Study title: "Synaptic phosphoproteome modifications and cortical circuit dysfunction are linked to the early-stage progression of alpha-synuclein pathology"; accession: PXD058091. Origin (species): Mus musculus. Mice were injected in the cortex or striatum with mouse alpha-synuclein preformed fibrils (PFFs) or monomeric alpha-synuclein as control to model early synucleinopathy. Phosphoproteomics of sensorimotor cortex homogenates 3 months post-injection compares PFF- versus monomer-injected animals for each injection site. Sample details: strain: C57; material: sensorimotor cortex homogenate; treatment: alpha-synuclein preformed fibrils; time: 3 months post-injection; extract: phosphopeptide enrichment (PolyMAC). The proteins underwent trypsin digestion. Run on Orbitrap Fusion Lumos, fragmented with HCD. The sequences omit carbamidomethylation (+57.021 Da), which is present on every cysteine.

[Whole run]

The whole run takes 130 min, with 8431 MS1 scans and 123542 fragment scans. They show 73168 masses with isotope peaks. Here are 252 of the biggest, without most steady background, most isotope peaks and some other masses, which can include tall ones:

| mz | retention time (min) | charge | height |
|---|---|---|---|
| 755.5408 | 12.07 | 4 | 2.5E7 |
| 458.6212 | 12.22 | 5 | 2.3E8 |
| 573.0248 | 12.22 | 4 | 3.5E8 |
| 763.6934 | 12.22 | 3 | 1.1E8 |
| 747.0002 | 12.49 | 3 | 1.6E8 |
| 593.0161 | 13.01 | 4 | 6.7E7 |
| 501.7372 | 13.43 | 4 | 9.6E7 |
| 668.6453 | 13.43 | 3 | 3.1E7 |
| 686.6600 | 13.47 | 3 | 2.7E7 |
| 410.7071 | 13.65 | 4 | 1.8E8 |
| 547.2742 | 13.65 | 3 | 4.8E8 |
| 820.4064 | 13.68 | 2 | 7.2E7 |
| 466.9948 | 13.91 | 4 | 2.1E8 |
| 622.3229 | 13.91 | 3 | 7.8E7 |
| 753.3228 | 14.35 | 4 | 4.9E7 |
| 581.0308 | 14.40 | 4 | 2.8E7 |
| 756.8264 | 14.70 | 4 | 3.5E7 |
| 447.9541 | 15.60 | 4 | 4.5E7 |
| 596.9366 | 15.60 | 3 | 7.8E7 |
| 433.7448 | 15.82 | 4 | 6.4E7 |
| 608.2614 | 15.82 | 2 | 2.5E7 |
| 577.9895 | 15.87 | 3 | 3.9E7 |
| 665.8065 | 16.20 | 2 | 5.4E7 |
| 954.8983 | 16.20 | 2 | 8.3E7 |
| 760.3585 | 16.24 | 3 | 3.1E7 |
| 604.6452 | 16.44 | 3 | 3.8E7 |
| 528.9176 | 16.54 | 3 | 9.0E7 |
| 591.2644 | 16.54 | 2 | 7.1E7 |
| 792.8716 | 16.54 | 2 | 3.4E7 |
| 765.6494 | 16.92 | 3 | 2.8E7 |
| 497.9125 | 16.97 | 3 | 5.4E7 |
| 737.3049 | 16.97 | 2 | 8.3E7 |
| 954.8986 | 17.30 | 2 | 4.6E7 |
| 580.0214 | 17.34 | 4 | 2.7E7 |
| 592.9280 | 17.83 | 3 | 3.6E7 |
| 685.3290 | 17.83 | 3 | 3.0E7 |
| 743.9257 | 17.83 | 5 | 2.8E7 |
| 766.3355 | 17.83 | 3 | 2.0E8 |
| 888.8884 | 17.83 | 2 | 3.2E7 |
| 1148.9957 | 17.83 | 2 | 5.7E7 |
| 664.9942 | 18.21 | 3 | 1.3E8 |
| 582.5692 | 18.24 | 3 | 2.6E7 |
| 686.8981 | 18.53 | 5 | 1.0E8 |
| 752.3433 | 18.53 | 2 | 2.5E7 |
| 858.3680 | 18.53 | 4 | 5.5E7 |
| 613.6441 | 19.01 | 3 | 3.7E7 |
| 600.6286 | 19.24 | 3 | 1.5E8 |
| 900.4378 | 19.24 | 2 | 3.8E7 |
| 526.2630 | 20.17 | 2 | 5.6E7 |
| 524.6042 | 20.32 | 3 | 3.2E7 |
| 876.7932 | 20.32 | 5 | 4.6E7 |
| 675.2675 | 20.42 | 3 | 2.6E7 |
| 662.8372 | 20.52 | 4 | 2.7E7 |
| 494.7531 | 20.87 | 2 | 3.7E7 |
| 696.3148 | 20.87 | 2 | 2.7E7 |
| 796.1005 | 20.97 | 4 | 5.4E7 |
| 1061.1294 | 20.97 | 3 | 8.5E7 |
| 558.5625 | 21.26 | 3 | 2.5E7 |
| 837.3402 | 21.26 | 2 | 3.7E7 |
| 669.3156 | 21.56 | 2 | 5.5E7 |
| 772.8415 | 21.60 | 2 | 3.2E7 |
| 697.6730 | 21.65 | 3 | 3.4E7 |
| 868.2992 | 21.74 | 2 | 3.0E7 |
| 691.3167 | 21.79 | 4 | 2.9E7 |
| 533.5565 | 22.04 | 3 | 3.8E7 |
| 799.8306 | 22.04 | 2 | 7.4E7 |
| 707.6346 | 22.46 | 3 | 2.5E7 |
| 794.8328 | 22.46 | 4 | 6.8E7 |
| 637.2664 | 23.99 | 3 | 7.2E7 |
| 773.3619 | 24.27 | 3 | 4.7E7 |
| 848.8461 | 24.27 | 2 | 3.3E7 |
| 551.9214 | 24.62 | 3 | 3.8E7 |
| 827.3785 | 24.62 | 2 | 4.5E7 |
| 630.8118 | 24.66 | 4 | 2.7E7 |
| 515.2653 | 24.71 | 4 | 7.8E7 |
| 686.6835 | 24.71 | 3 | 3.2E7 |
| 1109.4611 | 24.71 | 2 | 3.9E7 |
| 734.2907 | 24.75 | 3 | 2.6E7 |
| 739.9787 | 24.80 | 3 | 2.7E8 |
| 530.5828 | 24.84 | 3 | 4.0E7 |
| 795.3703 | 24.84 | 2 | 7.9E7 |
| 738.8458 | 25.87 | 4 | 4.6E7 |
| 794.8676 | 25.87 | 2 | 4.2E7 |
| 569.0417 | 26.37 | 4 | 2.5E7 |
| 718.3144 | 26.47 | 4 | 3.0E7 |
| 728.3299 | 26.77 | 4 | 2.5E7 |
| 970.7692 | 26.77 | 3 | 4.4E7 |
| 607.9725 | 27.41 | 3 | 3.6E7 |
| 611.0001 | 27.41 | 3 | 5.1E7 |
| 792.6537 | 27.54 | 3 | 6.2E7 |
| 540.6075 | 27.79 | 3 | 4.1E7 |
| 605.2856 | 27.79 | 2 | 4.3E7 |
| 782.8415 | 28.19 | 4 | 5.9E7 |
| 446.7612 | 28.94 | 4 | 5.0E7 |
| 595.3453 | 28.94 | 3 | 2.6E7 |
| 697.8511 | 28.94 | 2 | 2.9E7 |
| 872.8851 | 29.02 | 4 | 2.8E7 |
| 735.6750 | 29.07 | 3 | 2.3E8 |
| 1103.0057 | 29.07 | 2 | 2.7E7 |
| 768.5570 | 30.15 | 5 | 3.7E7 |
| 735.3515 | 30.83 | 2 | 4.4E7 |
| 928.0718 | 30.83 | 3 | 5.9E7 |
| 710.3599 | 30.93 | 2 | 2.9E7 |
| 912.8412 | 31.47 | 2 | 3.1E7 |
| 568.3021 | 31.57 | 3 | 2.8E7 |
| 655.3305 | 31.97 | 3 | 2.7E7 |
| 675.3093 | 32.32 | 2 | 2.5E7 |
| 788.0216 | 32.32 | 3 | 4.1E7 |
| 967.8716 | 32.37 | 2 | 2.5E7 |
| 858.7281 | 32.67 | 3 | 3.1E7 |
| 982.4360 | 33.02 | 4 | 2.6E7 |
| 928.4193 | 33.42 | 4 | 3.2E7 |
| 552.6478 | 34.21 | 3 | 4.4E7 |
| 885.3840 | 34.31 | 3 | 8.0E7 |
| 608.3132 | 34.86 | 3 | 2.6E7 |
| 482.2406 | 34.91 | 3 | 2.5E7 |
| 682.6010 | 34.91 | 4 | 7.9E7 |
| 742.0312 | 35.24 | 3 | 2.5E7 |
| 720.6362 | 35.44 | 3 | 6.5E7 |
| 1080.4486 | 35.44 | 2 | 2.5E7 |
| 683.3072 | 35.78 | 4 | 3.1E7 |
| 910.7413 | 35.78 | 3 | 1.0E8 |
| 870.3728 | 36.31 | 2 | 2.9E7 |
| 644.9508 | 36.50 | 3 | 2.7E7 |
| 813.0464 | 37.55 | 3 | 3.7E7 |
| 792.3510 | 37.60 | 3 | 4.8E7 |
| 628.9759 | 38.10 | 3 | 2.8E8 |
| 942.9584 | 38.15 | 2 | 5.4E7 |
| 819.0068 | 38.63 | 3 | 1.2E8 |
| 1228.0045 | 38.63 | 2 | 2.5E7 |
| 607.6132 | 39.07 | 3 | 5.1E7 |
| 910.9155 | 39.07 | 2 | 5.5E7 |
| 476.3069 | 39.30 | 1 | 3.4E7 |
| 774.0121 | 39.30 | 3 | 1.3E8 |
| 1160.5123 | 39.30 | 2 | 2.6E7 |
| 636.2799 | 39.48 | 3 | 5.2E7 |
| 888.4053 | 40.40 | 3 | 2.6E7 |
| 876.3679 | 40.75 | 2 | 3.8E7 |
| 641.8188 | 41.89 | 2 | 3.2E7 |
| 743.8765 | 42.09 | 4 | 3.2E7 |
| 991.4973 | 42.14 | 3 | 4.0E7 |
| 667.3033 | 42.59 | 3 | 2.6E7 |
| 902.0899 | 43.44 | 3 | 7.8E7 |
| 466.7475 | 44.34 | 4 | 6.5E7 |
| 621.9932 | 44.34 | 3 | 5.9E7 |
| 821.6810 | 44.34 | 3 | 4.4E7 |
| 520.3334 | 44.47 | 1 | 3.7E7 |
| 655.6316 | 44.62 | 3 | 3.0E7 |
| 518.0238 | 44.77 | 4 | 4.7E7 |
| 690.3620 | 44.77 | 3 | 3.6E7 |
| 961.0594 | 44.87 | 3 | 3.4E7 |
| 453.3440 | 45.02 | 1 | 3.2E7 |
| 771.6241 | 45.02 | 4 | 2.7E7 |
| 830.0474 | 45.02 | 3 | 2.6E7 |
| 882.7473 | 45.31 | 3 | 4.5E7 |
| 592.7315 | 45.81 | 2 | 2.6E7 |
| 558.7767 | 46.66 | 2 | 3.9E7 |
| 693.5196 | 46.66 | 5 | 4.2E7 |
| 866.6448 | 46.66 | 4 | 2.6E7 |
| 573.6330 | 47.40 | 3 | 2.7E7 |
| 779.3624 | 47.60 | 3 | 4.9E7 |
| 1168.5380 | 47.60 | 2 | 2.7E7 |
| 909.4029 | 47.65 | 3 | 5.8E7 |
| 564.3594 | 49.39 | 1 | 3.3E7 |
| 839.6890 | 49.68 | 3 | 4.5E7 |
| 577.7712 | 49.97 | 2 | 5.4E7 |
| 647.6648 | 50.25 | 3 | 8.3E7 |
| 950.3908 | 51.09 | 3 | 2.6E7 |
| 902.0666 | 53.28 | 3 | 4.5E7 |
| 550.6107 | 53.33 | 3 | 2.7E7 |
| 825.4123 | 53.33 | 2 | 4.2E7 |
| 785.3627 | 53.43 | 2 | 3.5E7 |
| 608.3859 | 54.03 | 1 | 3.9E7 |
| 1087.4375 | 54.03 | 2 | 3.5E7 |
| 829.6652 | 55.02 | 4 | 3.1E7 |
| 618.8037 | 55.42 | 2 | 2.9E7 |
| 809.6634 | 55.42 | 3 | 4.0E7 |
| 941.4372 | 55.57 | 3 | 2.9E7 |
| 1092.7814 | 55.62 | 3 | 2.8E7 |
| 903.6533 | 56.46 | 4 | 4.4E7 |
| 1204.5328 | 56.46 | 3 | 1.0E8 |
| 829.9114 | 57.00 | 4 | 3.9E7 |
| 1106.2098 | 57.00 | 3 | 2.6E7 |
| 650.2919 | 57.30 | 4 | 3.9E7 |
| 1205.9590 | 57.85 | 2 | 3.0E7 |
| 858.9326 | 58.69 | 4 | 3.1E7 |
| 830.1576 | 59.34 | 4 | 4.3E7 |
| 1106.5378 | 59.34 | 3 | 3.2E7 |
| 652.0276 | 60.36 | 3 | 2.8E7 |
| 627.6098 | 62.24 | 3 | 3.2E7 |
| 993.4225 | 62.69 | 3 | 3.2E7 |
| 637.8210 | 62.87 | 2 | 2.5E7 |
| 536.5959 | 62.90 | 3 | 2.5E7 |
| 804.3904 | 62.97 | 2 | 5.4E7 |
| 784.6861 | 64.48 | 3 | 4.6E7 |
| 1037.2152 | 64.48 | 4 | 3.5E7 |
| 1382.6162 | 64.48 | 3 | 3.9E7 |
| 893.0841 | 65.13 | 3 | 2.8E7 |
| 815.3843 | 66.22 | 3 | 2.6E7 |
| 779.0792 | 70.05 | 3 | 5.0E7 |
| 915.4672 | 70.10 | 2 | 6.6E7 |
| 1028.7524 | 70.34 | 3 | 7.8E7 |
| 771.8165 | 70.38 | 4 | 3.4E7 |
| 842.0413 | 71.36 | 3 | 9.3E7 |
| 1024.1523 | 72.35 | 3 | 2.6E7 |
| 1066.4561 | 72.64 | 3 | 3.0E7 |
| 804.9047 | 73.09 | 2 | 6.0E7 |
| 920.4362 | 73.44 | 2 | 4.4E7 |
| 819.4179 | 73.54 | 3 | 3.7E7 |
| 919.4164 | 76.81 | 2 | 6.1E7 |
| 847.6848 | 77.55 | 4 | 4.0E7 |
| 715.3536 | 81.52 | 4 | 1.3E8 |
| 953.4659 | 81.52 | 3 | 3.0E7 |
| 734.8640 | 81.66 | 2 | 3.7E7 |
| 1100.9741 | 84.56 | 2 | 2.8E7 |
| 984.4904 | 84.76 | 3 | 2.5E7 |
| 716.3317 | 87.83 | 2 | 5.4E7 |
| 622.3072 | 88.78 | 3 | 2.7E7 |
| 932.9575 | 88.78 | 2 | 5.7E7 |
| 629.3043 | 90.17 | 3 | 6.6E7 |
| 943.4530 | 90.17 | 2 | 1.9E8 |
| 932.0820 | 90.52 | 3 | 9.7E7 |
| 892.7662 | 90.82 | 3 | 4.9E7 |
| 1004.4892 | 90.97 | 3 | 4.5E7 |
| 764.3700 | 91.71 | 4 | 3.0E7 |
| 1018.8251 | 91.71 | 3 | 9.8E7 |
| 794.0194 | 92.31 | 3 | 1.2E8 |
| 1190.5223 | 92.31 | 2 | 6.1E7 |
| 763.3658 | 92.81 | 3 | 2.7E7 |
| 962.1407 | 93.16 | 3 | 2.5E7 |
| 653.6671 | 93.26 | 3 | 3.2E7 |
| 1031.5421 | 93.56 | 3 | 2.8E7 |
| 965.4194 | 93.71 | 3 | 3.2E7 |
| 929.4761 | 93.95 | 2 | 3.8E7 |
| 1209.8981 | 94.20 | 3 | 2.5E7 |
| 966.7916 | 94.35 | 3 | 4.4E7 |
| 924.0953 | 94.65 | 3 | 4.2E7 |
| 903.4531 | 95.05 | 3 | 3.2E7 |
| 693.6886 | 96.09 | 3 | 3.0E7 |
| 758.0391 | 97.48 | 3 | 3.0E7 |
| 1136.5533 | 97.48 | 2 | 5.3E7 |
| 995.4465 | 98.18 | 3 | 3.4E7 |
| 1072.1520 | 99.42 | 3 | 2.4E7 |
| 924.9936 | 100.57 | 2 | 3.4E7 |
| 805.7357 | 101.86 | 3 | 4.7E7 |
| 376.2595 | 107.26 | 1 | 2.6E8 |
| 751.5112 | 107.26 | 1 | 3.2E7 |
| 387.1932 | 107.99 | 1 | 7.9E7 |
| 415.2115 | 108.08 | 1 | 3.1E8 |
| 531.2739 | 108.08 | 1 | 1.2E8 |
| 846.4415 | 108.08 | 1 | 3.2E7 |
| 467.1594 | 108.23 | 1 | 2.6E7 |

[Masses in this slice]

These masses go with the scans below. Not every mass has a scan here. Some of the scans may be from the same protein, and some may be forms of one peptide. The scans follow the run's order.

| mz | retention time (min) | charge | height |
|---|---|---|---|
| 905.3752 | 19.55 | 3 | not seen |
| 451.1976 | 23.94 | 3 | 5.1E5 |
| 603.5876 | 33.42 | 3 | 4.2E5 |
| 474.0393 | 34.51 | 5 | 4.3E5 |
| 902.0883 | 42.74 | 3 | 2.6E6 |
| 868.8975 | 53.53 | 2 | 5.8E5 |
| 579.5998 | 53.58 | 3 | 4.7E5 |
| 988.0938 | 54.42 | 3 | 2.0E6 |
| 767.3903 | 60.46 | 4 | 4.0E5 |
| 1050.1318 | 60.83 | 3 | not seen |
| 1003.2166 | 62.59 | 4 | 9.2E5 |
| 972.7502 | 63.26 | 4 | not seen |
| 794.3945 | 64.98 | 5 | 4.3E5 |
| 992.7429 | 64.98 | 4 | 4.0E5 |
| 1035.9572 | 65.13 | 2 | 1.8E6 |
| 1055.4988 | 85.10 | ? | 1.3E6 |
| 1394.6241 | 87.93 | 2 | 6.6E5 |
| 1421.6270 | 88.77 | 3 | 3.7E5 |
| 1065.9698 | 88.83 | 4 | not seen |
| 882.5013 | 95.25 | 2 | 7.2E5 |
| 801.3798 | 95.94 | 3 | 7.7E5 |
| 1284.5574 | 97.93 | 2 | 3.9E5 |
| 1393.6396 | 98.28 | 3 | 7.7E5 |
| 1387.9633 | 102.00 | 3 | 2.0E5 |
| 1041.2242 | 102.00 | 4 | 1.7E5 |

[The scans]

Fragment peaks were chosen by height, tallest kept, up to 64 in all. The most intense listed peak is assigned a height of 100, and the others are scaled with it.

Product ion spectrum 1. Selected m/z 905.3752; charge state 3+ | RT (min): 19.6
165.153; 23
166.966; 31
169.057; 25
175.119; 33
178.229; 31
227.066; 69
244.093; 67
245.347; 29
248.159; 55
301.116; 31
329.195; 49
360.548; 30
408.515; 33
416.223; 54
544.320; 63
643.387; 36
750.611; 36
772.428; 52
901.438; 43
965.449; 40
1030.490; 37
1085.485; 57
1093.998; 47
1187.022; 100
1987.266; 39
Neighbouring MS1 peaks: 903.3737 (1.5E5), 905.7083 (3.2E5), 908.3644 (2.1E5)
Fragment annotation:
| m/z | ion |
|---|---|
| 175.119 | y1 |
| 329.195 | y3 |
| 544.320 | y5 |
| 643.387 | y6 |
| 772.428 | y7 |
| 244.093 | b2 |
| 301.116 | b3 |
| 1093.998 | y19-H3PO4^2+ |
| 1187.022 | y21-H3PO4^2+ |
| 227.066 | b2-NH3 |
Leading candidate: DQGEEEES[Phospho]SRQEAEEEEVSKPGR
Conf.: 0.45
Also possible: DQGEEEESS[Phospho]RQEAEEEEVSKPGR 0.45
These differ only in where the modification sits.
Source protein: ATP-binding cassette sub-family A member 7 (Abca7, Q91V24)

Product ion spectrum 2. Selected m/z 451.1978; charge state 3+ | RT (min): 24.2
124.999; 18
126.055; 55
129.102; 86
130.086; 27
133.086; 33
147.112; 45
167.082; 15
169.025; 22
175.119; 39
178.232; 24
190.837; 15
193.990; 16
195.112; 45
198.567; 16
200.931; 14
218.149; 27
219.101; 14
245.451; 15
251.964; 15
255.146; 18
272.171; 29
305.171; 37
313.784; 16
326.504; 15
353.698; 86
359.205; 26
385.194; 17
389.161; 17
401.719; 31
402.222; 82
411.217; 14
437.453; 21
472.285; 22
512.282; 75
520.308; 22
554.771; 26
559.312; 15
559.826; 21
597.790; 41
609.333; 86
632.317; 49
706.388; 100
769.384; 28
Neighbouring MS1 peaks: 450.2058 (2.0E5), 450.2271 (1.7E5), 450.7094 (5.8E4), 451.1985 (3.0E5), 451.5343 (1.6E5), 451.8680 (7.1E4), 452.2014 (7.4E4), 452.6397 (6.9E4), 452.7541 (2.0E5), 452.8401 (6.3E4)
Fragment annotation:
| m/z | ion |
|---|---|
| 175.119 | y1 |
| 272.171 | y2 |
| 359.205 | y3 |
| 472.285 | y4 |
| 632.317 | y5 |
| 769.384 | y6 |
| 385.194 | y6^2+ |
| 255.146 | y2-NH3 |
Leading candidate: SS[Phospho]QSLHCLSPR
Conf.: 0.45
Also possible: SSQS[Phospho]LHCLSPR 0.25; S[Phospho]SQSLHCLSPR 0.25
These differ only in where the modification sits.
Source protein: Copine-6 (Cpne6, Q9Z140)

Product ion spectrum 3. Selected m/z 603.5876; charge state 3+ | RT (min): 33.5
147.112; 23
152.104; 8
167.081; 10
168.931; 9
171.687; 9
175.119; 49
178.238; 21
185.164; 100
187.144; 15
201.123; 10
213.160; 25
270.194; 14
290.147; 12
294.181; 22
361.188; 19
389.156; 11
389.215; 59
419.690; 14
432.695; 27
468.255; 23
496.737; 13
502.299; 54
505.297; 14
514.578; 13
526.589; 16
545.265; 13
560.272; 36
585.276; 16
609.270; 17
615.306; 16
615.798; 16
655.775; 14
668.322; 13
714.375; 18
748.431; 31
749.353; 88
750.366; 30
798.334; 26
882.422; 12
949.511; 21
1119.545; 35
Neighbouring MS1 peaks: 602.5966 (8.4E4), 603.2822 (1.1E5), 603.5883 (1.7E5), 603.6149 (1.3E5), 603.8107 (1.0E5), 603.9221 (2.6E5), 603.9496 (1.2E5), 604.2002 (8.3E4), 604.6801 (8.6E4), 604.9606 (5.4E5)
Fragment annotation:
| m/z | ion |
|---|---|
| 175.119 | y1 |
| 290.147 | y2 |
| 389.215 | y3 |
| 502.299 | y4 |
| 270.194 | b2 |
| 714.375 | y6-NH3 |
| 468.255 | b4-H3PO4 |
Leading candidate: RIS[Phospho]ETS[Phospho]EDQTLVDR
Conf.: 0.55
Also possible: RIS[Phospho]ET[Phospho]SEDQTLVDR 0.25; RISET[Phospho]S[Phospho]EDQTLVDR 0.10
These differ only in where the modification sits.
Source protein: Histamine H1 receptor (Hrh1, P70174)

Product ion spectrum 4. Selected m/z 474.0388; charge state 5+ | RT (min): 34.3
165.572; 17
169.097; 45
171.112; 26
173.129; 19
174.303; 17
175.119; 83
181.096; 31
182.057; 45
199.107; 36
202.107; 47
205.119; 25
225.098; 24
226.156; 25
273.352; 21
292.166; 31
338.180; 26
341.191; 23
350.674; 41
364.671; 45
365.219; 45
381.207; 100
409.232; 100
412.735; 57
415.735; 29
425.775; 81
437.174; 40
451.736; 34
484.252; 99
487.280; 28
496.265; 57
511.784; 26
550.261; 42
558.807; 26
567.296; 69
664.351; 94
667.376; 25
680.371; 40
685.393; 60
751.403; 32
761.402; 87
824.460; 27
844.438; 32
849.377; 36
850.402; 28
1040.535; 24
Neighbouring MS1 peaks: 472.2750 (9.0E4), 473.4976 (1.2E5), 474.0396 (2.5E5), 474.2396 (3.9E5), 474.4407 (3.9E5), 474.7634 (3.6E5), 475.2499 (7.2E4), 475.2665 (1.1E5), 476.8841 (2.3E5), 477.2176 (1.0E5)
Fragment annotation:
| m/z | ion |
|---|---|
| 175.119 | y1 |
| 409.232 | y3 |
| 205.119 | y3^2+ |
| 496.265 | y4 |
| 567.296 | y5 |
| 664.351 | y6 |
| 761.402 | y7 |
| 381.207 | y7^2+ |
| 292.166 | b2 |
| 364.671 | b6^2+ |
| 844.438 | y8-H3PO4 |
| 558.807 | y11-H3PO4^2+ |
| 338.180 | int. SHL |
| 437.174 | int. PDSH |
| 550.261 | int. PDSHL |
Leading candidate: KYPDSHLPTLGSKT[Phospho]PPASPHR
Conf.: 0.70
Also possible: KYPDSHLPTLGS[Phospho]KTPPASPHR 0.20
These differ only in where the modification sits.
Source protein: Sickle tail protein (Skt, A2AQ25)

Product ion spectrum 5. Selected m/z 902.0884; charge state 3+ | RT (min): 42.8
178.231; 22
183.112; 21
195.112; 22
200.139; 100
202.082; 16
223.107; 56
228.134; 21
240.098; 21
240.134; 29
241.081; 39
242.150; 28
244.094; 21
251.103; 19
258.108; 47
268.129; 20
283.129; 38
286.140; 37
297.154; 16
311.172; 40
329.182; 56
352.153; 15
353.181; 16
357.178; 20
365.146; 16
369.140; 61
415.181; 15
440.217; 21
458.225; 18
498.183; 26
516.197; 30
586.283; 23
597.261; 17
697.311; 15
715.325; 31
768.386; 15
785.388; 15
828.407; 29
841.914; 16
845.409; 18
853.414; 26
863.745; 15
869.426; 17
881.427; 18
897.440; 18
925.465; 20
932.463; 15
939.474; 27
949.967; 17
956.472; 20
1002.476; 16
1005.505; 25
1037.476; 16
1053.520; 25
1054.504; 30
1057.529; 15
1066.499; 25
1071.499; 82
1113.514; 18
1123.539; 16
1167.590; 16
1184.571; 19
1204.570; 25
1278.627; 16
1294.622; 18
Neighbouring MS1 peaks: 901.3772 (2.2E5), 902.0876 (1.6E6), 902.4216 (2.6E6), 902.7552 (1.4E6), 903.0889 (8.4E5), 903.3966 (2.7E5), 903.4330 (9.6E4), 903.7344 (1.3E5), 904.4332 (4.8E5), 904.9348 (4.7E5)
Fragment annotation: nothing assigned
Leading candidate: not identified

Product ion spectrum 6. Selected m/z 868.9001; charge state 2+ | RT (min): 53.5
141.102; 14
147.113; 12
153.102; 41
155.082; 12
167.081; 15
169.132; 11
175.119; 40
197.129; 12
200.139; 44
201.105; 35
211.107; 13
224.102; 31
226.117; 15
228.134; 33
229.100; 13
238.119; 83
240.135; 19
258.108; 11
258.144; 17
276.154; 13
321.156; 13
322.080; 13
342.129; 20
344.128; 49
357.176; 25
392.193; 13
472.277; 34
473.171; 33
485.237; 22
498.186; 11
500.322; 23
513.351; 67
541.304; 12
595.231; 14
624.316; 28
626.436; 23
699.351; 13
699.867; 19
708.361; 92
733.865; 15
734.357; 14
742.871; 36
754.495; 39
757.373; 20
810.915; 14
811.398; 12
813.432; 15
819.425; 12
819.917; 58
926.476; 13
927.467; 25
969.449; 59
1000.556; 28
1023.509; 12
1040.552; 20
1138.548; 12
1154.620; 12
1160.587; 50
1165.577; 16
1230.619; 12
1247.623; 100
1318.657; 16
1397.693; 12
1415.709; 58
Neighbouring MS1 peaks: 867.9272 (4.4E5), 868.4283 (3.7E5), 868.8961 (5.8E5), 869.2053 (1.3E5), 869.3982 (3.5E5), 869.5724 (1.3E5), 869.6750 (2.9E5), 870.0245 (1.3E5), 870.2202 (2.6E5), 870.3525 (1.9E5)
Fragment annotation:
| m/z | ion |
|---|---|
| 175.119 | y1 |
| 513.351 | y4 |
| 626.436 | y5 |
| 754.495 | y6 |
| 1000.556 | y8 |
| 1160.587 | y9 |
| 1247.623 | y10 |
| 624.316 | y10^2+ |
| 1318.657 | y11 |
| 1415.709 | y12 |
| 708.361 | y12^2+ |
| 155.082 | b2 |
| 322.080 | b3 |
| 1397.693 | y12-H2O |
| 699.351 | y12-H2O^2+ |
| 742.871 | y13-H3PO4^2+ |
| 224.102 | b3-H3PO4 |
| 321.156 | b4-H3PO4 |
| 392.193 | b5-H3PO4 |
| 357.176 | int. DQL |
Leading candidate: GPS[Phospho]PASCMDQLPIKR
Conf.: 0.99
Source protein: Synaptotagmin-11 (Syt11, Q9R0N3)

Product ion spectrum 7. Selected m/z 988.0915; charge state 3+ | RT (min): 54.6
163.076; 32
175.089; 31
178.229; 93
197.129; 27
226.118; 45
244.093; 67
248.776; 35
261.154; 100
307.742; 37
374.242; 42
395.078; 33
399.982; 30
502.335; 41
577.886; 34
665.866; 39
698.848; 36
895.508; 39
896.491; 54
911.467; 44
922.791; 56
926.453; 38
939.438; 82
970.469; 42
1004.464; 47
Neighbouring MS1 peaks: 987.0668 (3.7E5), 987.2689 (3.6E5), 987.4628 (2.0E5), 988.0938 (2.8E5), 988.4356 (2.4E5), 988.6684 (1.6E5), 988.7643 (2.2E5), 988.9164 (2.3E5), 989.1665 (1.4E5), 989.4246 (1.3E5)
Fragment annotation:
| m/z | ion |
|---|---|
| 261.154 | y3 |
| 374.242 | y4 |
| 502.335 | y5 |
| 244.093 | b3 |
| 970.469 | b10 |
| 698.848 | y13-H3PO4^2+ |
| 1004.464 | y18-H3PO4^2+ |
Leading candidate: GDAAGDKLELSEDS[Phospho]PNS[Phospho]EQELDKIGGK
Conf.: 0.55
Also possible: GDAAGDKLELS[Phospho]EDS[Phospho]PNSEQELDKIGGK 0.15; GDAAGDKLELS[Phospho]EDSPNS[Phospho]EQELDKIGGK 0.15
These differ only in where the modification sits.
Source protein: Sickle tail protein (Skt, A2AQ25)

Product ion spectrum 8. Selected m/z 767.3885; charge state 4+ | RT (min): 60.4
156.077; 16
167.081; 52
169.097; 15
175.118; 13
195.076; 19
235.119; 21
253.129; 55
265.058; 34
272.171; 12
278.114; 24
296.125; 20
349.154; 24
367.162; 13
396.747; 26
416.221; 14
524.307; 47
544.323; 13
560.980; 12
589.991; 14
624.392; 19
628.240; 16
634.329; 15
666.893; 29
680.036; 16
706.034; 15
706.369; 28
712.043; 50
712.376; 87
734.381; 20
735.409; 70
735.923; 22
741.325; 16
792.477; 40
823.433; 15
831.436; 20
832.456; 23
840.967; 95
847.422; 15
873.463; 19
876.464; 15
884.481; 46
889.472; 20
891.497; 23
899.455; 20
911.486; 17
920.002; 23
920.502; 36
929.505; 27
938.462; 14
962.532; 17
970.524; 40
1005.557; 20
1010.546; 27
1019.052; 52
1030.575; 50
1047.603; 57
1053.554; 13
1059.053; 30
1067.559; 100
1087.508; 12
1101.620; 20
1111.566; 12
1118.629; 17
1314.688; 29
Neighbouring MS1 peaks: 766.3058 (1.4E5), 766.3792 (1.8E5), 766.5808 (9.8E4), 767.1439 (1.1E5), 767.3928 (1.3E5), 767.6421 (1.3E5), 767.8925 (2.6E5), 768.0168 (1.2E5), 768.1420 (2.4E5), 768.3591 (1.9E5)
Fragment annotation:
| m/z | ion |
|---|---|
| 156.077 | y1 |
| 253.129 | y2 |
| 734.381 | y7 |
| 831.436 | y8 |
| 416.221 | y8^2+ |
| 920.502 | b10 |
| 1314.688 | b14 |
| 706.369 | b15^2+ |
| 823.433 | b17^2+ |
| 929.505 | b19^2+ |
| 235.119 | y2-H2O |
| 1053.554 | y21-H3PO4^2+ |
Leading candidate: GDGLVAPRPGSVAHPPHVIPNS[Phospho]PPSTPVPH
Conf.: 0.90
Source protein: Sickle tail protein (Skt, A2AQ25)

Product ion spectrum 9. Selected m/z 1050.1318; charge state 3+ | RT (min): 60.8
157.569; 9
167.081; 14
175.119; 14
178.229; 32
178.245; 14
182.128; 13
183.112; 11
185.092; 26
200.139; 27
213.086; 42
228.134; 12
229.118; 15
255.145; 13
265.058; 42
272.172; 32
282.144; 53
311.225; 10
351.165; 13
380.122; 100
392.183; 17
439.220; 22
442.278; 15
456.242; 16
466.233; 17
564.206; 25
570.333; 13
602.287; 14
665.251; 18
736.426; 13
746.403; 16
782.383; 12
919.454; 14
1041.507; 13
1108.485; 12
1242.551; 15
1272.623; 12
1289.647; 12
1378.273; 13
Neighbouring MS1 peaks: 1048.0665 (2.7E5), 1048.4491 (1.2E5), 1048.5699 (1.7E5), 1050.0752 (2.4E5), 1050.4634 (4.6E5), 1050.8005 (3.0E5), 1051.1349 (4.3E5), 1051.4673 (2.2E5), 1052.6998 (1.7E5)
Fragment annotation:
| m/z | ion |
|---|---|
| 380.122 | y3 |
| 564.206 | y5 |
| 665.251 | y6 |
| 228.134 | b2 |
| 456.242 | b4 |
| 782.383 | b6 |
| 1242.551 | b23^2+ |
| 185.092 | y2-H3PO4 |
| 265.058 | y2-H2O |
| 282.144 | y3-H3PO4 |
| 466.233 | y5-H3PO4 |
| 439.220 | b4-NH3 |
| 602.287 | b5-NH3 |
| 1108.485 | b10-NH3 |
| 200.139 | a2 |
| 229.118 | int. VE |
| 392.183 | int. VEY |
Leading candidate: QVVEYYASQGIS[Phospho]PGAPRPSTPAM[Oxidation]TPSPS[Phospho]P
Conf.: 0.50
Also possible: QVVEYYASQGISPGAPRPST[Phospho]PAM[Oxidation]TPSPS[Phospho]P 0.20; QVVEYYASQGISPGAPRPS[Phospho]TPAM[Oxidation]TPSPS[Phospho]P 0.10; QVVEYYASQGISPGAPRPSTPAM[Oxidation]T[Phospho]PSPS[Phospho]P 0.05
These differ only in where the modification sits.
Source protein: Copine-6 (Cpne6, Q9Z140)

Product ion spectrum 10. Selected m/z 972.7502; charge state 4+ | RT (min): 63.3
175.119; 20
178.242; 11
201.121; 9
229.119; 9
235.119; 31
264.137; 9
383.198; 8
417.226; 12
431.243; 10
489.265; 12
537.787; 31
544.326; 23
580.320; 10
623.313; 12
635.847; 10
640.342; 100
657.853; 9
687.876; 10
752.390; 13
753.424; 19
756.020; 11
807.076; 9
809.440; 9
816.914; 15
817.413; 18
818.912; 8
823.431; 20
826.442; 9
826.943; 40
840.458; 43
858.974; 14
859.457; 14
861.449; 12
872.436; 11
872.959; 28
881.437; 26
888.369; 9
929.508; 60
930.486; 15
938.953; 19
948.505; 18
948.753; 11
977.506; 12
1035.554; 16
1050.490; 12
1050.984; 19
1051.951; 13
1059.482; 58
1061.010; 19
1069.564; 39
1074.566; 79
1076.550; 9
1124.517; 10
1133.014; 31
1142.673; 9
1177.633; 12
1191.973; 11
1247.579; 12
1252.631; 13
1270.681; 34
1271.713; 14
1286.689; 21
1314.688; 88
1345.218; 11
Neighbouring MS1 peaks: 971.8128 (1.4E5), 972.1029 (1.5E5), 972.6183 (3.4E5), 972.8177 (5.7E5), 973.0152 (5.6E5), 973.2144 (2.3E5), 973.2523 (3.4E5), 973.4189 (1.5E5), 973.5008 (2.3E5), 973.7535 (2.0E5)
Against scan 8, this peptide measures about 821.45 Da heavier. Recurring here: that scan's b14, b17^2+ and b19^2+. Shifted by that mass, divided by the ion's charge: scan 8's y1 to 977.506 (y9 here), y2 to 1074.566 (y10 here), y8^2+ to 826.943 (y16^2+ here).
Fragment annotation:
| m/z | ion |
|---|---|
| 175.119 | y1 |
| 640.342 | y6 |
| 753.424 | y7 |
| 840.458 | y8 |
| 977.506 | y9 |
| 489.265 | y9^2+ |
| 1074.566 | y10 |
| 537.787 | y10^2+ |
| 1270.681 | y12 |
| 635.847 | y12^2+ |
| 826.943 | y16^2+ |
| 1177.633 | b13 |
| 1314.688 | b14 |
| 657.853 | b14^2+ |
| 823.431 | b17^2+ |
| 872.959 | b18^2+ |
| 929.508 | b19^2+ |
| 623.313 | y6-NH3 |
| 861.449 | y17-H3PO4^2+ |
| 580.320 | b13-H2O^2+ |
| 1069.564 | b22-H3PO4^2+ |
| 1286.689 | a14 |
| 235.119 | int. HP |
| 431.243 | int. PPHV |
| 544.326 | int. PPHVI |
Leading candidate: GDGLVAPRPGSVAHPPHVIPNS[Phospho]PPSTPVPHSLPPSPSR
Conf.: 0.90
Source protein: Sickle tail protein (Skt, A2AQ25)

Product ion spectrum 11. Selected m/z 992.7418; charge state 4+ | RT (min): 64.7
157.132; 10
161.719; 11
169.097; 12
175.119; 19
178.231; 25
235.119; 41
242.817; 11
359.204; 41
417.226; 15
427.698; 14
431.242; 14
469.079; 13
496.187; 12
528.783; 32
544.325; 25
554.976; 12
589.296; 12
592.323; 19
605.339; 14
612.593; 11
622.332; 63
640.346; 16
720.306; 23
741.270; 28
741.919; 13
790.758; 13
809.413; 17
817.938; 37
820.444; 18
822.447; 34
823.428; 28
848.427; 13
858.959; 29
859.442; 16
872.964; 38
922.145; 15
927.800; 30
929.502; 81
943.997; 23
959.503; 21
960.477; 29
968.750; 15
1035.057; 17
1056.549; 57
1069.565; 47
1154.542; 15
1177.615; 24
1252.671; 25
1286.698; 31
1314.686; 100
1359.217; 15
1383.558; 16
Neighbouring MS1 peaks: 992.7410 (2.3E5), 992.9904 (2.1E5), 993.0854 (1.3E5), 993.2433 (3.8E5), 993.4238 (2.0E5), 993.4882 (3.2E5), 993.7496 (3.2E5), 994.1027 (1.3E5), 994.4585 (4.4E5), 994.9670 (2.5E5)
Against scan 10, this peptide measures about 79.97 Da heavier. The peaks in common include that scan's b13, b14, b17^2+, b18^2+, b19^2+ and y1. Moved by the same mass: scan 10's y6 to 720.306, y10 to 1154.542.
Fragment annotation:
| m/z | ion |
|---|---|
| 175.119 | y1 |
| 359.204 | y3 |
| 720.306 | y6 |
| 1154.542 | y10 |
| 1177.615 | b13 |
| 1314.686 | b14 |
| 823.428 | b17^2+ |
| 872.964 | b18^2+ |
| 929.502 | b19^2+ |
| 1035.057 | b21^2+ |
| 622.332 | y6-H3PO4 |
| 822.447 | y8-H3PO4 |
| 959.503 | y9-H3PO4 |
| 1056.549 | y10-H3PO4 |
| 528.783 | y10-H3PO4^2+ |
| 1252.671 | y12-H3PO4 |
| 817.938 | y16-H3PO4^2+ |
| 1069.565 | b22-H3PO4^2+ |
| 1286.698 | a14 |
| 169.097 | int. AP |
| 235.119 | int. HP |
| 431.242 | int. PPHV |
| 544.325 | int. PPHVI |
Leading candidate: GDGLVAPRPGSVAHPPHVIPNS[Phospho]PPSTPVPHSLPPS[Phospho]PSR
Conf.: 0.85
Source protein: Sickle tail protein (Skt, A2AQ25)

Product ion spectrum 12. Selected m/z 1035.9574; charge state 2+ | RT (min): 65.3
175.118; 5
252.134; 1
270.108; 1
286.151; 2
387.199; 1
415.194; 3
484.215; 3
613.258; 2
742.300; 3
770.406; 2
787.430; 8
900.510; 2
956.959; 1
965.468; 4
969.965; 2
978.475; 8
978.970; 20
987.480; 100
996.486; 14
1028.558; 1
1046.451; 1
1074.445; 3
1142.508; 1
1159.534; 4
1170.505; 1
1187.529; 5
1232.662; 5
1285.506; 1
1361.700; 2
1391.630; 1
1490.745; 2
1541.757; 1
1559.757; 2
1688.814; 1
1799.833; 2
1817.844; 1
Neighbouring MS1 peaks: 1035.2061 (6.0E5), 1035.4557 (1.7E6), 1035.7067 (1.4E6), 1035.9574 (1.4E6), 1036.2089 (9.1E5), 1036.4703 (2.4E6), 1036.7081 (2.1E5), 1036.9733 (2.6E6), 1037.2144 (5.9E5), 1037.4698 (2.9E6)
Fragment annotation: nothing assigned
Leading candidate: not identified

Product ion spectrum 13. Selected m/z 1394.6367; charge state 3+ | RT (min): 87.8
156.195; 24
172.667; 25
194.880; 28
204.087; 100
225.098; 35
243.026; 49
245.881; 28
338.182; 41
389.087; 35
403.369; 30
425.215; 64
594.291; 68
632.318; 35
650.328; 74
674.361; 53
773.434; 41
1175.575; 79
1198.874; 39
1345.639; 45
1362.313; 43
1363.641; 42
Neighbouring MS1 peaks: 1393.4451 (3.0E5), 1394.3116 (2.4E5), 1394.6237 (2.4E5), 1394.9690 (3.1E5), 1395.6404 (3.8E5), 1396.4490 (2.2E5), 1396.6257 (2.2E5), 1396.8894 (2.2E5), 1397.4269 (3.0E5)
Fragment annotation:
| m/z | ion |
|---|---|
| 674.361 | y6 |
| 773.434 | y7 |
| 1175.575 | y11 |
| 338.182 | b3 |
| 425.215 | b4 |
| 650.328 | b6 |
| 632.318 | b6-H2O |
| 594.291 | int. PPNLGD |
Leading candidate: LSHSPQPPNLGDPVEHLS[Phospho]ETSGDSLEAMSEGEVPSPFAR picked at isotope +1
Conf.: 0.20
Also possible: LSHSPQPPNLGDPVEHLSETSGDS[Phospho]LEAMSEGEVPSPFAR picked at isotope +1 0.15; LSHSPQPPNLGDPVEHLSETS[Phospho]GDSLEAMSEGEVPSPFAR picked at isotope +1 0.15; LSHSPQPPNLGDPVEHLSET[Phospho]SGDSLEAMSEGEVPSPFAR picked at isotope +1 0.05
These differ only in where the modification sits.
Source protein: Sickle tail protein (Skt, A2AQ25), if the peptide is right

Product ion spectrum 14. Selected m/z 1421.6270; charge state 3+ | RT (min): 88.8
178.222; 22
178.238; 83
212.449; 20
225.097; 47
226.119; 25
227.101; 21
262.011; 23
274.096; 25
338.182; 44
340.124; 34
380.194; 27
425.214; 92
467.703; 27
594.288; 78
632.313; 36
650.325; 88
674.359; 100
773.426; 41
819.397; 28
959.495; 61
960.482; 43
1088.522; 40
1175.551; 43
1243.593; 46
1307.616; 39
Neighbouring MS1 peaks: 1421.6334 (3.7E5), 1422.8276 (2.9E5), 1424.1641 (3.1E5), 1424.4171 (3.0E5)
Fragment annotation:
| m/z | ion |
|---|---|
| 674.359 | y6 |
| 773.426 | y7 |
| 959.495 | y9 |
| 1088.522 | y10 |
| 1175.551 | y11 |
| 338.182 | b3 |
| 425.214 | b4 |
| 650.325 | b6 |
| 1243.593 | b12 |
| 632.313 | b6-H2O |
| 225.097 | int. SH |
| 226.119 | int. PQ |
| 380.194 | int. EHL |
| 594.288 | int. PPNLGD |
Leading candidate: LSHSPQPPNLGDPVEHLS[Phospho]ETSGDS[Phospho]LEAMSEGEVPSPFAR picked at isotope +2
Conf.: 0.15
Also possible: LSHSPQPPNLGDPVEHLS[Phospho]ETS[Phospho]GDSLEAMSEGEVPSPFAR picked at isotope +2 0.15; LSHSPQPPNLGDPVEHLSETS[Phospho]GDS[Phospho]LEAMSEGEVPSPFAR picked at isotope +2 0.10; LSHSPQPPNLGDPVEHLS[Phospho]ET[Phospho]SGDSLEAMSEGEVPSPFAR picked at isotope +2 0.05
These differ only in where the modification sits.
Source protein: Sickle tail protein (Skt, A2AQ25), if the peptide is right

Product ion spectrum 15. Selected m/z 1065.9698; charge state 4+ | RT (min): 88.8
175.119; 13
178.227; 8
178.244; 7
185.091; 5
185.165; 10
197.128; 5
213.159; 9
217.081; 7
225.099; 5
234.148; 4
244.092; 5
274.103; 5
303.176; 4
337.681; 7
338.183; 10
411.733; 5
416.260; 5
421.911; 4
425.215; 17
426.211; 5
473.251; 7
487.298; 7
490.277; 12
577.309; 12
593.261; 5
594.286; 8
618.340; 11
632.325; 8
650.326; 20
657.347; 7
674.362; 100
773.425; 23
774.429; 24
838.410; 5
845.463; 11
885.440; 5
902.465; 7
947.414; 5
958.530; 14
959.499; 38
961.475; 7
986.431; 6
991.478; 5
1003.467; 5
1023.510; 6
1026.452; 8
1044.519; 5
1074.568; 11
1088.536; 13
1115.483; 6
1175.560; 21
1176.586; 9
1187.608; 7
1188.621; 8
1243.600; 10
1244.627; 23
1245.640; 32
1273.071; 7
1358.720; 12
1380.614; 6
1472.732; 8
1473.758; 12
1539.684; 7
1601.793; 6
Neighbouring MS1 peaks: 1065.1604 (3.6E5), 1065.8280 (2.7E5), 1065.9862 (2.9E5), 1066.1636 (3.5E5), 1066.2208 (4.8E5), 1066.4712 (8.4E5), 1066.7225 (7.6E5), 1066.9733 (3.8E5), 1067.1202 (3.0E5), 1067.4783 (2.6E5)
Fragment annotation:
| m/z | ion |
|---|---|
| 175.119 | y1 |
| 490.277 | y4 |
| 577.309 | y5 |
| 674.362 | y6 |
| 337.681 | y6^2+ |
| 773.425 | y7 |
| 902.465 | y8 |
| 959.499 | y9 |
| 1088.536 | y10 |
| 1175.560 | y11 |
| 338.183 | b3 |
| 425.215 | b4 |
| 650.326 | b6 |
| 1243.600 | b12 |
| 473.251 | y4-NH3 |
| 885.440 | y8-NH3 |
| 185.091 | int. SP |
| 197.128 | int. PV |
| 217.081 | int. SE |
| 225.099 | int. SH |
| 274.103 | int. SEG |
| 594.286 | int. PPNLGD |
Leading candidate: LSHSPQPPNLGDPVEHLS[Phospho]ETSGDS[Phospho]LEAMSEGEVPSPFAR
Conf.: 0.20
Also possible: LSHSPQPPNLGDPVEHLS[Phospho]ETS[Phospho]GDSLEAMSEGEVPSPFAR 0.20; LSHSPQPPNLGDPVEHLSETS[Phospho]GDS[Phospho]LEAMSEGEVPSPFAR 0.15; LSHSPQPPNLGDPVEHLS[Phospho]ET[Phospho]SGDSLEAMSEGEVPSPFAR 0.10
These differ only in where the modification sits.
Source protein: Sickle tail protein (Skt, A2AQ25), if the peptide is right

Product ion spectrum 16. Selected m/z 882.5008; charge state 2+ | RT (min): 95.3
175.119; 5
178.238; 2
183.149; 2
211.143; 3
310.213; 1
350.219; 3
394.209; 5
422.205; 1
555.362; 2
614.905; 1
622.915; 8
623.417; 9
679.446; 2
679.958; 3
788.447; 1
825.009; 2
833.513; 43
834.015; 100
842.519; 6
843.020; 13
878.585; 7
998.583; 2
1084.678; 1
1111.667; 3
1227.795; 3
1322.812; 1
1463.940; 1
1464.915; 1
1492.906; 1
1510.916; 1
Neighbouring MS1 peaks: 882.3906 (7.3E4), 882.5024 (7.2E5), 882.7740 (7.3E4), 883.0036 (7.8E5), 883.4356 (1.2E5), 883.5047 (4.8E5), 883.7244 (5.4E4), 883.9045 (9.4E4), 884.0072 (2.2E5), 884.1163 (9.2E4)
Fragment annotation:
| m/z | ion |
|---|---|
| 175.119 | y1 |
| 555.362 | y5 |
| 878.585 | y8 |
| 622.915 | y11^2+ |
| 679.446 | y12^2+ |
| 1227.795 | y11-NH3 |
| 422.205 | b4-H3PO4 |
| 788.447 | b7-H3PO4 |
| 998.583 | b9-H3PO4 |
| 1111.667 | b10-H3PO4 |
| 833.513 | p-H3PO4^2+ |
| 310.213 | int. PLV |
| 623.417 | y11^2+ 13C |
Leading candidate: [Gln->pyro-Glu]-QQS[Phospho]LPLRPIIPLVAR
Conf.: 0.90
Source protein: TBC1 domain family, member 22B (Tbc1d22b, Q80VE5)

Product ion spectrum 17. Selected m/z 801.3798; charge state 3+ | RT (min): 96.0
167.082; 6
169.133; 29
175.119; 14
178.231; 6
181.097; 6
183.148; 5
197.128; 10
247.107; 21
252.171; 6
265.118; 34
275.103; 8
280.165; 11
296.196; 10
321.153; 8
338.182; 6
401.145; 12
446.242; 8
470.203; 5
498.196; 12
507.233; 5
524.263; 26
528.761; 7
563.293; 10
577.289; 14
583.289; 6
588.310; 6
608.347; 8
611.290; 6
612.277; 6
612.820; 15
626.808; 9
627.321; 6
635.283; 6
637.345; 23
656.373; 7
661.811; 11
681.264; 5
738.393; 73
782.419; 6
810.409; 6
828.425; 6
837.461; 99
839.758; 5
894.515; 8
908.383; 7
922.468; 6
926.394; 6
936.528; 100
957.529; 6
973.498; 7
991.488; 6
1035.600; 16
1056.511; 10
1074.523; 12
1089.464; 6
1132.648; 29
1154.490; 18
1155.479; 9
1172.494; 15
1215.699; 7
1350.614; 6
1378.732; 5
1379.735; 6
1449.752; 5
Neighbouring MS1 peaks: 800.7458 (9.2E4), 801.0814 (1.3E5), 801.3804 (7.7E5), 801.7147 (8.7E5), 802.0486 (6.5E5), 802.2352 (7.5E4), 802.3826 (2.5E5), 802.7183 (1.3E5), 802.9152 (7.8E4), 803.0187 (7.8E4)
Fragment annotation:
| m/z | ion |
|---|---|
| 175.119 | y1 |
| 338.182 | y2 |
| 524.263 | y3 |
| 637.345 | y4 |
| 738.393 | y5 |
| 837.461 | y6 |
| 936.528 | y7 |
| 1035.600 | y8 |
| 1132.648 | y9 |
| 926.394 | b8 |
| 1089.464 | b9 |
| 321.153 | y2-NH3 |
| 507.233 | y3-NH3 |
| 608.347 | y10-H3PO4^2+ |
| 894.515 | y15-H3PO4^2+ |
| 275.103 | b2-H2O |
| 828.425 | b8-H3PO4 |
| 908.383 | b8-H2O |
| 991.488 | b9-H3PO4 |
| 1172.494 | b10-H3PO4 |
| 635.283 | b11-H3PO4^2+ |
| 265.118 | a2 |
| 169.133 | int. PV-CO |
| 197.128 | int. PV |
| 296.196 | int. PVV |
Leading candidate: EYGS[Phospho]PLKAYT[Phospho]PVVVTLWYR
Conf.: 0.99
Source protein: Cyclin-dependent kinase 11B (Cdk11b, P24788)

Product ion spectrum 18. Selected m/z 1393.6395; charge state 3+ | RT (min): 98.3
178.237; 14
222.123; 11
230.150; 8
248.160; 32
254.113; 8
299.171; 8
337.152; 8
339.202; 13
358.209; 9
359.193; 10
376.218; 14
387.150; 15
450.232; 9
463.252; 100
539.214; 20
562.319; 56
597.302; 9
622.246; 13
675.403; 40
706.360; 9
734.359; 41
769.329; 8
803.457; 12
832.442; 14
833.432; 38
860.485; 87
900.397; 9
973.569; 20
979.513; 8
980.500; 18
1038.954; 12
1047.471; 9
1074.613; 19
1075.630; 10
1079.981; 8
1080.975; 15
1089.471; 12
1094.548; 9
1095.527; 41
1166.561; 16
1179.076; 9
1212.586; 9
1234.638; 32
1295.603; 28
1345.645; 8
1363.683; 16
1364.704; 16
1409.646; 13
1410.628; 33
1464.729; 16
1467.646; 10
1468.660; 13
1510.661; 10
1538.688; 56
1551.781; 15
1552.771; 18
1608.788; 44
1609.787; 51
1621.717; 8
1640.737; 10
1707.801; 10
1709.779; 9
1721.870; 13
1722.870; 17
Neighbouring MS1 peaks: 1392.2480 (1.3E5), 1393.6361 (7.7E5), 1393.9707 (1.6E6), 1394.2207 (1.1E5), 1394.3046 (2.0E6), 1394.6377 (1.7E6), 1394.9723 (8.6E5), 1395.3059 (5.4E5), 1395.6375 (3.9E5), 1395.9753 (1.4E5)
Fragment annotation:
| m/z | ion |
|---|---|
| 248.160 | y2 |
| 376.218 | y3 |
| 463.252 | y4 |
| 562.319 | y5 |
| 675.403 | y6 |
| 803.457 | y7 |
| 860.485 | y8 |
| 973.569 | y9 |
| 1074.613 | y10 |
| 1234.638 | y11 |
| 1363.683 | y12 |
| 1464.729 | y13 |
| 1551.781 | y14 |
| 1608.788 | y15 |
| 1721.870 | y16 |
| 339.202 | b3 |
| 230.150 | y2-H2O |
| 358.209 | y3-H2O |
| 359.193 | y3-NH3 |
| 450.232 | b4-NH3 |
| 597.302 | b5-NH3 |
| 734.359 | b6-NH3 |
| 832.442 | b7-H2O |
| 833.432 | b7-NH3 |
| 979.513 | b8-H2O |
| 980.500 | b8-NH3 |
| 1094.548 | b9-H2O |
| 1095.527 | b9-NH3 |
| 1166.561 | b10-NH3 |
| 1295.603 | b11-NH3 |
| 1409.646 | b12-H2O |
| 1410.628 | b12-NH3 |
| 1467.646 | b13-NH3 |
| 1538.688 | b14-NH3 |
| 299.171 | int. LGQ |
| 387.150 | int. PSSD |
| 1468.660 | b13-NH3 13C |
| 1609.787 | y15 13C |
| 1722.870 | y16 13C |
Leading candidate: QPLQFHVFDAEDGATS[Phospho]PSSDTFLGSTECTLGQIVSQTK
Conf.: 0.60
Also possible: QPLQFHVFDAEDGATSPS[Phospho]SDTFLGSTECTLGQIVSQTK 0.10; QPLQFHVFDAEDGAT[Phospho]SPSSDTFLGSTECTLGQIVSQTK 0.10; QPLQFHVFDAEDGATSPSS[Phospho]DTFLGSTECTLGQIVSQTK 0.05
These differ only in where the modification sits.
Source protein: Copine-6 (Cpne6, Q9Z140)

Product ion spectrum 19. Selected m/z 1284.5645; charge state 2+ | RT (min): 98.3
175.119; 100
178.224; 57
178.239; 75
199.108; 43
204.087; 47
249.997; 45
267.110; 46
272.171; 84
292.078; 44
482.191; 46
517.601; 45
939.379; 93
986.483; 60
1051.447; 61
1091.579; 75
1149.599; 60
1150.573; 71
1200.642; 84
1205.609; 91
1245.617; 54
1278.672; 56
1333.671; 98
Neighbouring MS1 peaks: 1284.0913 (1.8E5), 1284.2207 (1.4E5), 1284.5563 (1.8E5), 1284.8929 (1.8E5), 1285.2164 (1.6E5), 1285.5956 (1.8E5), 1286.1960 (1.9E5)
Fragment annotation: nothing assigned
Leading candidate: unassigned

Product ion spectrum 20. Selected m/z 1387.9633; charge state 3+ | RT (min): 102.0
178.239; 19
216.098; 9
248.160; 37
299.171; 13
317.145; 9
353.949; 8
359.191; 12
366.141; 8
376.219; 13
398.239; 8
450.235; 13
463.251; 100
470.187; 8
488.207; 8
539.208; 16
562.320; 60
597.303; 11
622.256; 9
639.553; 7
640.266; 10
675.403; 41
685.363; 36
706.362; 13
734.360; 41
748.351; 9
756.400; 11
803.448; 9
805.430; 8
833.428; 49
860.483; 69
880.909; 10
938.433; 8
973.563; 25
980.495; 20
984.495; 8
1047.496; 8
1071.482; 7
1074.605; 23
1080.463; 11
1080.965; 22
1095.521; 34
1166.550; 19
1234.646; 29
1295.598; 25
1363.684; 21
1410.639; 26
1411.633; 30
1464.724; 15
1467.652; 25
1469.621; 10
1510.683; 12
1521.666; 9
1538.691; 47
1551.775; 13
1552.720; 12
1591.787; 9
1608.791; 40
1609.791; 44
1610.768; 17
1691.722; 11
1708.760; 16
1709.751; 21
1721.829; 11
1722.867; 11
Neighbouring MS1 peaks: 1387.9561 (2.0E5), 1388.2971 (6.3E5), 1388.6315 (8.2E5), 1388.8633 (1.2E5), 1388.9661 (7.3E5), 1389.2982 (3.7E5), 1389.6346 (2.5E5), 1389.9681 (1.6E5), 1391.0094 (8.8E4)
Fragment annotation:
| m/z | ion |
|---|---|
| 248.160 | y2 |
| 376.219 | y3 |
| 463.251 | y4 |
| 562.320 | y5 |
| 675.403 | y6 |
| 860.483 | y8 |
| 973.563 | y9 |
| 1074.605 | y10 |
| 1234.646 | y11 |
| 1363.684 | y12 |
| 1464.724 | y13 |
| 1551.775 | y14 |
| 1608.791 | y15 |
| 450.235 | b4 |
| 597.303 | b5 |
| 734.360 | b6 |
| 833.428 | b7 |
| 980.495 | b8 |
| 1095.521 | b9 |
| 1166.550 | b10 |
| 1295.598 | b11 |
| 1410.639 | b12 |
| 1467.652 | b13 |
| 1538.691 | b14 |
| 359.191 | y3-NH3 |
| 1521.666 | b14-NH3 |
| 1708.760 | b16-H3PO4 |
| 706.362 | a6 |
| 805.430 | a7 |
| 216.098 | int. SQ |
| 299.171 | int. LGQ |
| 317.145 | int. SQT |
| 398.239 | int. GQIV |
| 1411.633 | b12 13C |
| 1609.791 | y15 13C |
| 1709.751 | b16-H3PO4 13C |
Leading candidate: [Gln->pyro-Glu]-QPLQFHVFDAEDGATS[Phospho]PSSDTFLGSTECTLGQIVSQTK
Conf.: 0.50
Also possible: [Gln->pyro-Glu]-QPLQFHVFDAEDGATSPSS[Phospho]DTFLGSTECTLGQIVSQTK 0.20; [Gln->pyro-Glu]-QPLQFHVFDAEDGATSPS[Phospho]SDTFLGSTECTLGQIVSQTK 0.15; [Gln->pyro-Glu]-QPLQFHVFDAEDGATSPSSDT[Phospho]FLGSTECTLGQIVSQTK 0.10
These differ only in where the modification sits.
Source protein: Copine-6 (Cpne6, Q9Z140)

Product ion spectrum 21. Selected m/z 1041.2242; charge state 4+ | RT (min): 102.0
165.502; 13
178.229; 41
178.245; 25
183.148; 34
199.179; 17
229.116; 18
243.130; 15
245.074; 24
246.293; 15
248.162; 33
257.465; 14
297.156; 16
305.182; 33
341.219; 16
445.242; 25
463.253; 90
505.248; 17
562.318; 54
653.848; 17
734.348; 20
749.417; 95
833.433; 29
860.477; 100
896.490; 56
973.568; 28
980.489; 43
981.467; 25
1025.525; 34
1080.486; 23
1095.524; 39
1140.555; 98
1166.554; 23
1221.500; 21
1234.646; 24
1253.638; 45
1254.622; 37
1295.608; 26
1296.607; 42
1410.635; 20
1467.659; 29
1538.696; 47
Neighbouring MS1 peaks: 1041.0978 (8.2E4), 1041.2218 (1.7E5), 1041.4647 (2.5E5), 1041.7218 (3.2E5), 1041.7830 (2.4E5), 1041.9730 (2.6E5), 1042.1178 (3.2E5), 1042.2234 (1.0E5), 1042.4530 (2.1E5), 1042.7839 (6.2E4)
Fragment annotation:
| m/z | ion |
|---|---|
| 248.162 | y2 |
| 463.253 | y4 |
| 562.318 | y5 |
| 860.477 | y8 |
| 973.568 | y9 |
| 1234.646 | y11 |
| 734.348 | b6 |
| 833.433 | b7 |
| 980.489 | b8 |
| 1095.524 | b9 |
| 1166.554 | b10 |
| 1295.608 | b11 |
| 1410.635 | b12 |
| 1467.659 | b13 |
| 1538.696 | b14 |
| 445.242 | y4-H2O |
| 341.219 | int. QIV |
Leading candidate: [Gln->pyro-Glu]-QPLQFHVFDAEDGATS[Phospho]PSSDTFLGSTECTLGQIVSQTK
Conf.: 0.55
Also possible: [Gln->pyro-Glu]-QPLQFHVFDAEDGATSPS[Phospho]SDTFLGSTECTLGQIVSQTK 0.10; [Gln->pyro-Glu]-QPLQFHVFDAEDGATSPSS[Phospho]DTFLGSTECTLGQIVSQTK 0.10; [Gln->pyro-Glu]-QPLQFHVFDAEDGATSPSSDTFLGS[Phospho]TECTLGQIVSQTK 0.05
These differ only in where the modification sits.
Source protein: Copine-6 (Cpne6, Q9Z140), if the peptide is right

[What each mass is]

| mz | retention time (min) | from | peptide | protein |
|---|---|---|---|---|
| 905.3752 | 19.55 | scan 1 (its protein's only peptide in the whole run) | DQGEEEES[Phospho]SRQEAEEEEVSKPGR (site uncertain) | Abca7 (rests on one peptide) |
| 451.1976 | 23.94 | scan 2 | SS[Phospho]QSLHCLSPR (site uncertain) | Cpne6 |
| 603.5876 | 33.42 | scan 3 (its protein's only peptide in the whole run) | RIS[Phospho]ETS[Phospho]EDQTLVDR (site uncertain) | Hrh1 (rests on one peptide) |
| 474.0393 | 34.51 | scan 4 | KYPDSHLPTLGSKT[Phospho]PPASPHR (site uncertain) | Skt |
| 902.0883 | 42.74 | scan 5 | no label | - |
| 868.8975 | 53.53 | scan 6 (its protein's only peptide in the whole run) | GPS[Phospho]PASCMDQLPIKR | Syt11 (rests on one peptide) |
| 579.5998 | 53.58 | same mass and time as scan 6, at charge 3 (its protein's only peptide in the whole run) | GPS[Phospho]PASCMDQLPIKR | Syt11 (rests on one peptide) |
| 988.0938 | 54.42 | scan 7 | GDAAGDKLELSEDS[Phospho]PNS[Phospho]EQELDKIGGK (site uncertain) | Skt |
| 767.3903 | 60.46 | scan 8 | GDGLVAPRPGSVAHPPHVIPNS[Phospho]PPSTPVPH | Skt |
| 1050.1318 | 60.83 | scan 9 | QVVEYYASQGIS[Phospho]PGAPRPSTPAM[Oxidation]TPSPS[Phospho]P (site uncertain) | Cpne6 |
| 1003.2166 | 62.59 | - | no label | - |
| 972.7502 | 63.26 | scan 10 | GDGLVAPRPGSVAHPPHVIPNS[Phospho]PPSTPVPHSLPPSPSR | Skt |
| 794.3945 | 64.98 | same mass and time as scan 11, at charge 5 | GDGLVAPRPGSVAHPPHVIPNS[Phospho]PPSTPVPHSLPPS[Phospho]PSR | Skt |
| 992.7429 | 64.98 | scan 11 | GDGLVAPRPGSVAHPPHVIPNS[Phospho]PPSTPVPHSLPPS[Phospho]PSR | Skt |
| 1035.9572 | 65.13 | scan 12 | no label | - |
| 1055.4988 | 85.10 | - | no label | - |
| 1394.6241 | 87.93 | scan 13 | LSHSPQPPNLGDPVEHLS[Phospho]ETSGDSLEAMSEGEVPSPFAR picked at isotope +1 (only a guess) | Skt, if the peptide is right |
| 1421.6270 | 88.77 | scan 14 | LSHSPQPPNLGDPVEHLS[Phospho]ETSGDS[Phospho]LEAMSEGEVPSPFAR picked at isotope +2 (only a guess) | Skt, if the peptide is right |
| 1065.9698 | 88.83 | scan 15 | LSHSPQPPNLGDPVEHLS[Phospho]ETSGDS[Phospho]LEAMSEGEVPSPFAR (only a guess) | Skt, if the peptide is right |
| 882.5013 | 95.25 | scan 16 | [Gln->pyro-Glu]-QQS[Phospho]LPLRPIIPLVAR | Tbc1d22b |
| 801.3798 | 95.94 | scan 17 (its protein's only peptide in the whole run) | EYGS[Phospho]PLKAYT[Phospho]PVVVTLWYR | Cdk11b (rests on one peptide) |
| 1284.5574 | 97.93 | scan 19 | no label | - |
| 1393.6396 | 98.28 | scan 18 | QPLQFHVFDAEDGATS[Phospho]PSSDTFLGSTECTLGQIVSQTK (site uncertain) | Cpne6 |
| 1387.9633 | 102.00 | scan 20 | [Gln->pyro-Glu]-QPLQFHVFDAEDGATS[Phospho]PSSDTFLGSTECTLGQIVSQTK (site uncertain) | Cpne6 |
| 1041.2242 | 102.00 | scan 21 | [Gln->pyro-Glu]-QPLQFHVFDAEDGATS[Phospho]PSSDTFLGSTECTLGQIVSQTK (uncertain) | Cpne6, if the peptide is right |

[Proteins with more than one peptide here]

- Scans 2, 9, 18 and 20: 3 peptides of Copine-6 (Cpne6, Q9Z140). These scans cover residues 85-122, 322-332 and 529-557 of its 557 residues. Scan 21 may belong here too.
- Scans 4, 7, 8, 10 and 11: 4 peptides of Sickle tail protein (Skt, A2AQ25). These scans cover residues 292-329, 457-477 and 1022-1048 of its 1946 residues. Scans 13, 14 and 15 may belong here too.